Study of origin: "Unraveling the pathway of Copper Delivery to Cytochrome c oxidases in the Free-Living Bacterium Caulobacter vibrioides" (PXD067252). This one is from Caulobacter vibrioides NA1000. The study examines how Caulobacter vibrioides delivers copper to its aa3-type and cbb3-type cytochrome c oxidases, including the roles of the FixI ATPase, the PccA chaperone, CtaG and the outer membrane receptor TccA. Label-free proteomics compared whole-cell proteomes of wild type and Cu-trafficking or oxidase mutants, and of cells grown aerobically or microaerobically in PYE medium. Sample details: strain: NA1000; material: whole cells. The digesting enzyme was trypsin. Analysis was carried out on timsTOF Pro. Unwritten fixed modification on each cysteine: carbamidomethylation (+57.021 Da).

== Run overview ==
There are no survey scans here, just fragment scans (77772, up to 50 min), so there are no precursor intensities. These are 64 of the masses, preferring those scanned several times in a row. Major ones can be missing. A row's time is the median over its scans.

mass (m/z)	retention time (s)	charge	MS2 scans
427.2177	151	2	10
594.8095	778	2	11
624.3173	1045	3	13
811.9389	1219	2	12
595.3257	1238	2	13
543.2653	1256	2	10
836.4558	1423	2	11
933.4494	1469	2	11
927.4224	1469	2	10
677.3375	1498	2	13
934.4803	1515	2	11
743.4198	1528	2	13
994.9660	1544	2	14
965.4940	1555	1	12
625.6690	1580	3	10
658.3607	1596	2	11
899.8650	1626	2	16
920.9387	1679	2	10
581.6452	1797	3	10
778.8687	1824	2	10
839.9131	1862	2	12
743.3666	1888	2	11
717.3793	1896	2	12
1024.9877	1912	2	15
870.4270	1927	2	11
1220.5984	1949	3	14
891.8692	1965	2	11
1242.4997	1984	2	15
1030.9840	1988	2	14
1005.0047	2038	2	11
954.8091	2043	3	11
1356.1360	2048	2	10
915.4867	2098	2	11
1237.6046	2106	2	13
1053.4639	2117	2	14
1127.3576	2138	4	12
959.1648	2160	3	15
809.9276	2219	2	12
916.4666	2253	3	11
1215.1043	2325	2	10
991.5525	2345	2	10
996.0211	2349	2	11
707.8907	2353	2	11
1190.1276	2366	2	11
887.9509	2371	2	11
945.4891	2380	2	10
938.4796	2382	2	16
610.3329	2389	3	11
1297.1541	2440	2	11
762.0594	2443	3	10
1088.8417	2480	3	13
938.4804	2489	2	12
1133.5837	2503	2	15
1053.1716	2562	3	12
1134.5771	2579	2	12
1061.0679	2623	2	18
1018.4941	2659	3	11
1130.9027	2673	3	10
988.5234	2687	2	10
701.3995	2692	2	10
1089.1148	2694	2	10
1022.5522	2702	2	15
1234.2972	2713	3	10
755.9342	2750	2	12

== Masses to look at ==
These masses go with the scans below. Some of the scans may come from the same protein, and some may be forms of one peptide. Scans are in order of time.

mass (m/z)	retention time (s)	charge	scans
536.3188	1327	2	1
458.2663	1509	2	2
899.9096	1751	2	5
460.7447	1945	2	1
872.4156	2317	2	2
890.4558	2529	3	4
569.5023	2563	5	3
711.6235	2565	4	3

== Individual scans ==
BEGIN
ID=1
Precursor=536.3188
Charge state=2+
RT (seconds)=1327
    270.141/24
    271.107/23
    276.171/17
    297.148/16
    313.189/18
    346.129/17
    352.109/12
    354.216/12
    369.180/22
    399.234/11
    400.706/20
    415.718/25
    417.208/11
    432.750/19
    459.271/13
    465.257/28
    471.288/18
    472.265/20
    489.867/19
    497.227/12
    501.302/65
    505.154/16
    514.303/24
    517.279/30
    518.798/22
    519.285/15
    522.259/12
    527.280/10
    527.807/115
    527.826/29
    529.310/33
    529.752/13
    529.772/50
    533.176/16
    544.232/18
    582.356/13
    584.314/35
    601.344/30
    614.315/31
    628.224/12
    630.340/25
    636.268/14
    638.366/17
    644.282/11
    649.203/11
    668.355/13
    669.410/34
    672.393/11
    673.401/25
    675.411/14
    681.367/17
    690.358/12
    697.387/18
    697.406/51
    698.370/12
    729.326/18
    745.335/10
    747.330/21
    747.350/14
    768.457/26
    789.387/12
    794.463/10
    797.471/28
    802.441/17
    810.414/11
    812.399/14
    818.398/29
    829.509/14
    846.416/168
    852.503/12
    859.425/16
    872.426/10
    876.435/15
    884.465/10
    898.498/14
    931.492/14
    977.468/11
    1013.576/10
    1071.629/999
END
First choice: RLEAGGLVTR
How sure: 90%
Protein: MarR-family transcriptional regulator (CCNA_00962, A0A0H3C6T1)
Peak annotations: 276.171 (y2+), 399.234 (b3+), 471.288 (y4-NH3+), 527.807 (parent-NH3++), 584.314 (b6+), 669.410 (a7+), 673.401 (y7+), 697.406 (b7+), 802.441 (y8+), 898.498 (y9-NH3+), 1071.629 (parent+)

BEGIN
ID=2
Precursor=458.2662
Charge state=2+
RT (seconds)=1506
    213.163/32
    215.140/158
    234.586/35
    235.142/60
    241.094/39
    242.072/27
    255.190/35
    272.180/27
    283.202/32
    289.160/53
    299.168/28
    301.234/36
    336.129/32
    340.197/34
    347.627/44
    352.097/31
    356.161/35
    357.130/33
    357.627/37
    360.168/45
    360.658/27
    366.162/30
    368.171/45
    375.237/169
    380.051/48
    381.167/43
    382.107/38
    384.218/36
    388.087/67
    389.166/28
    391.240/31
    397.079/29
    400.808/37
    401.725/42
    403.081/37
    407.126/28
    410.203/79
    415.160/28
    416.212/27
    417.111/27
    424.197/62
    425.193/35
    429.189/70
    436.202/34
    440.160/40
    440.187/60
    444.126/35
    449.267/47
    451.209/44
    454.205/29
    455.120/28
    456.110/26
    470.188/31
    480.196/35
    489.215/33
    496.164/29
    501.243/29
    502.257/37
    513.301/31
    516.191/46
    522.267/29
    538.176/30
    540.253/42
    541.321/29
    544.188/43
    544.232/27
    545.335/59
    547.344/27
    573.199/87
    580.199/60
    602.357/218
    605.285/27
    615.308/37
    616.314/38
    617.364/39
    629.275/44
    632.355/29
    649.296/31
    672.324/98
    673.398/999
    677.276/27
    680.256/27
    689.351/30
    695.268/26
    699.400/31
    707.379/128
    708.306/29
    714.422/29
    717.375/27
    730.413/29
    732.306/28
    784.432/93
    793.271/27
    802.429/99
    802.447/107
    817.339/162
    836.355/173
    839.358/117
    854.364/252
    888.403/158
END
First choice: LEAGGLVTR
How sure: 99%
Protein: MarR-family transcriptional regulator (CCNA_00962, A0A0H3C6T1)
Peak annotations: 215.140 (a2+), 299.168 (internal AGGL), 375.237 (y3+), 401.725 (y8++), 410.203 (b5-H2O+), 449.267 (parent-H2O++), 545.335 (y5+), 602.357 (y6+), 673.398 (y7+), 784.432 (y8-H2O+), 802.447 (y8+)

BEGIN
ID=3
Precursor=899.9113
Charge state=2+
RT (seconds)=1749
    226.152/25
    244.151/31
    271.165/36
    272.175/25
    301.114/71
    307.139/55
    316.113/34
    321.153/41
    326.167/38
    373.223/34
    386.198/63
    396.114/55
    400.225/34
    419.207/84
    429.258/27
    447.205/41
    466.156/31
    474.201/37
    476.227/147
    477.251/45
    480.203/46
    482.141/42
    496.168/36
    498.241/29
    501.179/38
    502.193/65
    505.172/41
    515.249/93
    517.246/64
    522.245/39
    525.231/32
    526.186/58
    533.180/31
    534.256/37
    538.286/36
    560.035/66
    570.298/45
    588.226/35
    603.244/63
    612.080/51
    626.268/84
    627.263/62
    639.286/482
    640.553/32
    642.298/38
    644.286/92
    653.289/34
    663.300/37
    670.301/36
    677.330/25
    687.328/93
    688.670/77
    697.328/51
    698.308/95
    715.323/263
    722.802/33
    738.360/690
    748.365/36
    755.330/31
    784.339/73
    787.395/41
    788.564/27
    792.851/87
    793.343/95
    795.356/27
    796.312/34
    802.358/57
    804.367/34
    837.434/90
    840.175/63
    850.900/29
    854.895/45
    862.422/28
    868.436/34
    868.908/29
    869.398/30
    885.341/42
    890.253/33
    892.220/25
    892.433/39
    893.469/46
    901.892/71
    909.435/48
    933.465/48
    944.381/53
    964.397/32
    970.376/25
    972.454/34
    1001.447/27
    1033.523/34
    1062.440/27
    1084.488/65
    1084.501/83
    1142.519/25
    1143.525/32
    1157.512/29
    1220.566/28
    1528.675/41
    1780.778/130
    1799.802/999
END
First choice: TLGQDEASCVVYGM(+15.99)PR
How sure: 99%
Protein: Protein-glutamate methylesterase/protein-glutamine glutaminase 1 (cheB1, O87717)
Peak annotations: 272.175 (y2+), 301.114 (internal GQD), 316.113 (internal DEA), 400.225 (b4+), 419.207 (y3+), 476.227 (y4+), 515.249 (b5+), 626.268 (b6-H2O+), 627.263 (b6-NH3+), 639.286 (y5+), 644.286 (b6+), 687.328 (a7+), 697.328 (b7-H2O+), 698.308 (b7-NH3+), 715.323 (b7+), 738.360 (y6+), 755.330 (y13-H2O++), 784.339 (b8-H2O+), 792.851 (y14++), 802.358 (b8+), 837.434 (y7+), 933.465 (y8-CH4SO+), 944.381 (b9-H2O+), 1084.488 (y9+), 1142.519 (b11-H2O+), 1143.525 (b11-H2O+ 13C), 1220.566 (y11-CH4SO+)

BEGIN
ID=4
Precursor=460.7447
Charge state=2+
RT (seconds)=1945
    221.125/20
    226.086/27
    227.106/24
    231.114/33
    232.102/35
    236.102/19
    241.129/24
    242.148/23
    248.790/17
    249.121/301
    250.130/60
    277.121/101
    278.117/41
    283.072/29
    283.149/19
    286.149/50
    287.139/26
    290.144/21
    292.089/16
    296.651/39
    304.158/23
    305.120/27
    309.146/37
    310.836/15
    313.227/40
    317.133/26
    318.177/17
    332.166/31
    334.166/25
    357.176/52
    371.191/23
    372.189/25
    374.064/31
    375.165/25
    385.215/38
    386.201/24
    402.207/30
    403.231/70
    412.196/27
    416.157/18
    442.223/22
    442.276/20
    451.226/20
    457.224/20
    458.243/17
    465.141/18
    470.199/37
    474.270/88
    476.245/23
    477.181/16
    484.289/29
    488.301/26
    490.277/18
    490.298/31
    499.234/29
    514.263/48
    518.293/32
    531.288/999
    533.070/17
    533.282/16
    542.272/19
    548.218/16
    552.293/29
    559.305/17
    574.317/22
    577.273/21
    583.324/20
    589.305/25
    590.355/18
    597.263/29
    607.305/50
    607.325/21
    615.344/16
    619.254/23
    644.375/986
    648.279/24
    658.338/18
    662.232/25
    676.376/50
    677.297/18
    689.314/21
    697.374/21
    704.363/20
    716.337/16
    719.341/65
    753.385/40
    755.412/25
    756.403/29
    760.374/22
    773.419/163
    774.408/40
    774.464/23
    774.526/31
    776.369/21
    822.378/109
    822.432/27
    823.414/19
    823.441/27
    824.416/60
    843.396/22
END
First choice: FEIGAVER
How sure: 99%
Protein: Protein-glutamate methylesterase/protein-glutamine glutaminase 1 (cheB1, O87717)
Peak annotations: 249.121 (a2+), 277.121 (b2+), 286.149 (y2-H2O+), 287.139 (y2-NH3+), 304.158 (y2+), 357.176 (internal GAVE), 371.191 (internal EIGA), 372.189 (b3-H2O+), 385.215 (y3-H2O+), 386.201 (y3-NH3+), 403.231 (y3+), 474.270 (y4+), 514.263 (y5-NH3+), 531.288 (y5+), 644.375 (y6+), 755.412 (y7-H2O+), 756.403 (y7-NH3+), 773.419 (y7+)

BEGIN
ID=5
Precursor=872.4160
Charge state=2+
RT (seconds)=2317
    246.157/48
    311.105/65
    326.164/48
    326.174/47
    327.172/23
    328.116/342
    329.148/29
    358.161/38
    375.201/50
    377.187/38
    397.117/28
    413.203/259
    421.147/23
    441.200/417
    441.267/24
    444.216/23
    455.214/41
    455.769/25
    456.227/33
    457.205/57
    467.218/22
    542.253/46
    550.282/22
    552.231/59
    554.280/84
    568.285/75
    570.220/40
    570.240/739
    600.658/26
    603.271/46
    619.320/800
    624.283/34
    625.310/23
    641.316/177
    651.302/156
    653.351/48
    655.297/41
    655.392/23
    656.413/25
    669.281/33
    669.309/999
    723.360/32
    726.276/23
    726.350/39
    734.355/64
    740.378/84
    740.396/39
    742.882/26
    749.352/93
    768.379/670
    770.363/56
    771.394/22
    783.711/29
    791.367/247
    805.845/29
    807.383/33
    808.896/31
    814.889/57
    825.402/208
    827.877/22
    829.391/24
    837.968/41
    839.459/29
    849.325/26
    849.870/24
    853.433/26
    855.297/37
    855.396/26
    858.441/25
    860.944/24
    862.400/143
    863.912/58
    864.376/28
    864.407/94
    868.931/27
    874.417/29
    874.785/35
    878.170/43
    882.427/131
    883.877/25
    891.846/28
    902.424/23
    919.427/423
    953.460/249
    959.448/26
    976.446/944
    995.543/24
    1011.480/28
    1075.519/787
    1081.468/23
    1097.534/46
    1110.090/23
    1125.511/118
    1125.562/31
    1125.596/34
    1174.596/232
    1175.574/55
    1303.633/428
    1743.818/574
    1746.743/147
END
First choice: DPDIEVVGGAGDPFEAR
How sure: 99%
Protein: Protein-glutamate methylesterase/protein-glutamine glutaminase 1 (cheB1, O87717)
Peak annotations: 246.157 (y2+), 326.174 (internal PDI), 328.116 (b3+), 358.161 (internal DIE), 375.201 (y3+), 413.203 (a4+), 441.200 (b4+), 455.214 (internal PDIE), 552.231 (b5-H2O+), 554.280 (internal PDIEV), 570.240 (b5+), 619.320 (y5+), 641.316 (a6+), 651.302 (b6-H2O+), 653.351 (internal PDIEVV), 669.309 (b6+), 734.355 (y6+), 768.379 (b7+), 791.367 (y7+), 807.383 (b8-H2O+), 814.889 (y16++), 825.402 (b8+), 862.400 (y8+), 863.912 (parent-NH3++), 864.407 (b9-H2O+), 882.427 (b9+), 919.427 (y9+), 953.460 (b10+), 976.446 (y10+), 1075.519 (y11+), 1125.511 (b12+), 1174.596 (y12+), 1303.633 (y13+), 1743.818 (parent+)

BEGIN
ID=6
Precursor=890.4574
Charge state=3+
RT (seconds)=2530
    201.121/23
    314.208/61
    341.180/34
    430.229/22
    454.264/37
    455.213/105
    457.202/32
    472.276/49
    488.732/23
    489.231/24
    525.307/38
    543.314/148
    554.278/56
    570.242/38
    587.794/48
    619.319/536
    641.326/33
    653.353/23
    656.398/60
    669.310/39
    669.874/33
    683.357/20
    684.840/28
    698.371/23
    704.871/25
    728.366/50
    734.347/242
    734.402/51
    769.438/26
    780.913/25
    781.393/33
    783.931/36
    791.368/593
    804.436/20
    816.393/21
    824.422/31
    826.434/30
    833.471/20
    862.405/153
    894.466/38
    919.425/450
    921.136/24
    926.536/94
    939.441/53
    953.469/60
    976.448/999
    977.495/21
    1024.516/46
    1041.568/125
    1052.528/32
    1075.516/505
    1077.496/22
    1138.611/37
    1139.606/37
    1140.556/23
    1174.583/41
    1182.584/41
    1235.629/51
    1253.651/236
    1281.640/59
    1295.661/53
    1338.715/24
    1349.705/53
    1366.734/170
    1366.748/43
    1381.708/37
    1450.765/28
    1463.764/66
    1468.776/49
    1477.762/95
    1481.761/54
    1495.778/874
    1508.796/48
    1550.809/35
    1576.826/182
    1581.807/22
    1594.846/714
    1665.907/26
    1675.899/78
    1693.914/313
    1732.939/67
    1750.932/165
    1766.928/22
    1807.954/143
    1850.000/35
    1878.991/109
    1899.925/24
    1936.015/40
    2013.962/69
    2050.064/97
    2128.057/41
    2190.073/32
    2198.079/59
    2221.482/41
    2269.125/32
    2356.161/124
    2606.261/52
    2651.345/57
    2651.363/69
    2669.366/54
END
Relative to scan 5, the neutral mass is about 925.53 Da heavier. Recurring here: that scan's y5+, y6+, y7+, y8+, y9+, y10+, y11+ and y12+. Shifted by that mass: that scan's b3+ to 1253.651 (b12+ here), b4+ to 1366.734 (b13+ here), b5+ to 1495.778 (b14+ here), b6+ to 1594.846 (b15+ here), b7+ to 1693.914 (b16+ here).
First choice: SLISAALNRDPDIEVVGGAGDPFEAR
How sure: 99%
Protein: Protein-glutamate methylesterase/protein-glutamine glutaminase 1 (cheB1, O87717)
Peak annotations: 201.121 (b2+), 314.208 (b3+), 454.264 (b5-H2O+), 455.213 (internal PDIE), 472.276 (b5+), 488.732 (y10++), 489.231 (y10++ 13C), 525.307 (b6-H2O+), 543.314 (b6+), 554.278 (internal PDIEV), 587.794 (y12++), 619.319 (y5+), 653.353 (internal PDIEVV), 656.398 (b7+), 734.347 (y6+), 791.368 (y7+), 862.405 (y8+), 919.425 (y9+), 926.536 (b9+), 976.448 (y10+), 1041.568 (b10+), 1075.516 (y11+), 1138.611 (b11+), 1139.606 (b11+ 13C), 1174.583 (y12+), 1235.629 (b12-H2O+), 1253.651 (b12+), 1349.705 (b13-NH3+), 1366.734 (b13+), 1477.762 (b14-H2O+), 1495.778 (b14+), 1576.826 (b15-H2O+), 1594.846 (b15+), 1665.907 (a16+), 1675.899 (b16-H2O+), 1693.914 (b16+), 1750.932 (b17+), 1807.954 (b18+), 1878.991 (b19+), 1899.925 (y18+), 1936.015 (b20+), 2013.962 (y19+), 2198.079 (y21+), 2269.125 (y22+), 2356.161 (y23+), 2669.366 (parent+)

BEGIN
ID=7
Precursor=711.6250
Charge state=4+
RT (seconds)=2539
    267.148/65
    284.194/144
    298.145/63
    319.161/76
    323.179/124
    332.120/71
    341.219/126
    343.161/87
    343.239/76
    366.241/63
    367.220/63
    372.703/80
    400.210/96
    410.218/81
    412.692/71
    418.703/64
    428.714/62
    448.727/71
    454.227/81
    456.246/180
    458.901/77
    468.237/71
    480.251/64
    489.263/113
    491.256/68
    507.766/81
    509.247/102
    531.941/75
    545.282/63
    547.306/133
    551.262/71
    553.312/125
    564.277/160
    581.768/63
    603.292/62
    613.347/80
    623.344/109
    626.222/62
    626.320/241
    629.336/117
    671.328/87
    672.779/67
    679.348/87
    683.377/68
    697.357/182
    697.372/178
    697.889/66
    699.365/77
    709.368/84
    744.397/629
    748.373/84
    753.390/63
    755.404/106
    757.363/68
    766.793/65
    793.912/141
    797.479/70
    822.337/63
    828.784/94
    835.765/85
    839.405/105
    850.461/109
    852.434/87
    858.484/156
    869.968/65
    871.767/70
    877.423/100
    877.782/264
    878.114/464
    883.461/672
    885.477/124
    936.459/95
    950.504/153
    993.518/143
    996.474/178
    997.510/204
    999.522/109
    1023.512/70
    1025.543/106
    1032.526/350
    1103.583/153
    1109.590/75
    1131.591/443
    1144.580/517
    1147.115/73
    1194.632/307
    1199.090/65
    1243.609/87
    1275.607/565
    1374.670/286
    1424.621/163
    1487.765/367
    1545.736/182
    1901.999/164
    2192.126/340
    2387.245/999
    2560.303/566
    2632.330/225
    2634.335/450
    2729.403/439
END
First choice: LVAGDPVSGHRPSVDVLFNSVAHAVGDK
How sure: 99%
Protein: Protein-glutamate methylesterase/protein-glutamine glutaminase 1 (cheB1, O87717)
Peak annotations: 284.194 (b3+), 319.161 (y3+), 341.219 (b4+), 343.161 (internal VAGD), 456.246 (b5+), 489.263 (y5+), 491.256 (y14+++), 564.277 (y11-NH3++), 626.320 (y6+), 629.336 (y12++), 679.348 (y7-H2O+), 697.357 (y7+), 744.397 (b15++), 793.912 (b16++), 850.461 (b17++), 877.782 (y26+++), 878.114 (y26+++ 13C), 883.461 (y9+), 997.510 (y10+), 1109.590 (b22++), 1144.580 (y11+), 1194.632 (y23++), 1243.609 (y24-NH3++), 1487.765 (b15+), 2192.126 (y21+), 2560.303 (y25+)

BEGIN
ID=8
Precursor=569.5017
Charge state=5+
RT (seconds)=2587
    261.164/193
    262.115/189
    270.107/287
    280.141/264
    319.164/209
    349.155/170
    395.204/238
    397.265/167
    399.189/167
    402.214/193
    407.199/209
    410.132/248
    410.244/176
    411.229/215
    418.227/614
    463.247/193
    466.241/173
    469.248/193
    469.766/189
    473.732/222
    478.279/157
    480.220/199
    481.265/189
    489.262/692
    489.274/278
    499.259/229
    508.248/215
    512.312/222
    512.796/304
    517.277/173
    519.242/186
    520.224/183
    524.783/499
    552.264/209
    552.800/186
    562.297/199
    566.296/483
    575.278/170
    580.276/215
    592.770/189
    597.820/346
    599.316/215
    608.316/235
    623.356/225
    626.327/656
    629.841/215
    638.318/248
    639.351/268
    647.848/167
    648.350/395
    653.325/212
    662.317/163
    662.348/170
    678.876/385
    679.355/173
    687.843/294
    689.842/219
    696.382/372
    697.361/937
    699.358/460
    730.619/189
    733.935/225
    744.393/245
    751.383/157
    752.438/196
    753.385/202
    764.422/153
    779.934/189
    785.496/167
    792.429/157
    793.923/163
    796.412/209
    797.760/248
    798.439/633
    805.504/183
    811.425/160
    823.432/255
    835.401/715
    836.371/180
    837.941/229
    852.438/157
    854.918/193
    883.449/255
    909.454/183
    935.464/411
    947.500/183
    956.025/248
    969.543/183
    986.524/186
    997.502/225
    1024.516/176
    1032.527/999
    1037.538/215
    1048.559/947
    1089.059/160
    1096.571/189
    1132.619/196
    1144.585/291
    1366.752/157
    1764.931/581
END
Same neutral mass as scan 7, at another charge. The peaks in common include scan 7's b16++, y3+, y5+, y6+, y7+, y9+, y10+ and y11+.
First choice: LVAGDPVSGHRPSVDVLFNSVAHAVGDK
How sure: 99%
Protein: Protein-glutamate methylesterase/protein-glutamine glutaminase 1 (cheB1, O87717)
Peak annotations: 270.107 (internal GDP), 280.141 (internal AHA), 319.164 (y3+), 395.204 (internal SVAH), 399.189 (internal DPVS), 418.227 (y4+), 489.262 (y5+), 499.259 (y10++), 608.316 (y6-H2O+), 626.327 (y6+), 678.876 (y13++), 679.355 (y7-H2O+), 697.361 (y7+), 744.393 (b15++), 793.923 (b16++), 796.412 (b9+), 883.449 (y9+), 947.500 (y18-NH3++), 956.025 (y18++), 997.502 (y10+), 1024.516 (b20++), 1096.571 (y21++), 1144.585 (y11+)

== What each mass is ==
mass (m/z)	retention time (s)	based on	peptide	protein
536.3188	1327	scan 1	RLEAGGLVTR	MarR-family transcriptional regulator (A0A0H3C6T1)
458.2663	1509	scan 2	LEAGGLVTR	MarR-family transcriptional regulator (A0A0H3C6T1)
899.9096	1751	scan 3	TLGQDEASCVVYGM(+15.99)PR	cheB1
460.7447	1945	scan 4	FEIGAVER	cheB1
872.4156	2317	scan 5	DPDIEVVGGAGDPFEAR	cheB1
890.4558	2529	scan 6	SLISAALNRDPDIEVVGGAGDPFEAR	cheB1
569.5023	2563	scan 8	LVAGDPVSGHRPSVDVLFNSVAHAVGDK	cheB1
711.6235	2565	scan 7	LVAGDPVSGHRPSVDVLFNSVAHAVGDK	cheB1

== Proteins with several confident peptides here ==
- Scans 1 and 2: 2 peptides of MarR-family transcriptional regulator (CCNA_00962, A0A0H3C6T1). These scans cover residues 84-93 of its 148 residues.
- Scans 3, 4, 5, 6, 7 and 8: 5 peptides of Protein-glutamate methylesterase/protein-glutamine glutaminase 1 (cheB1, O87717). These scans cover residues 17-42, 246-273, 300-315 and 318-325 of its 344 residues.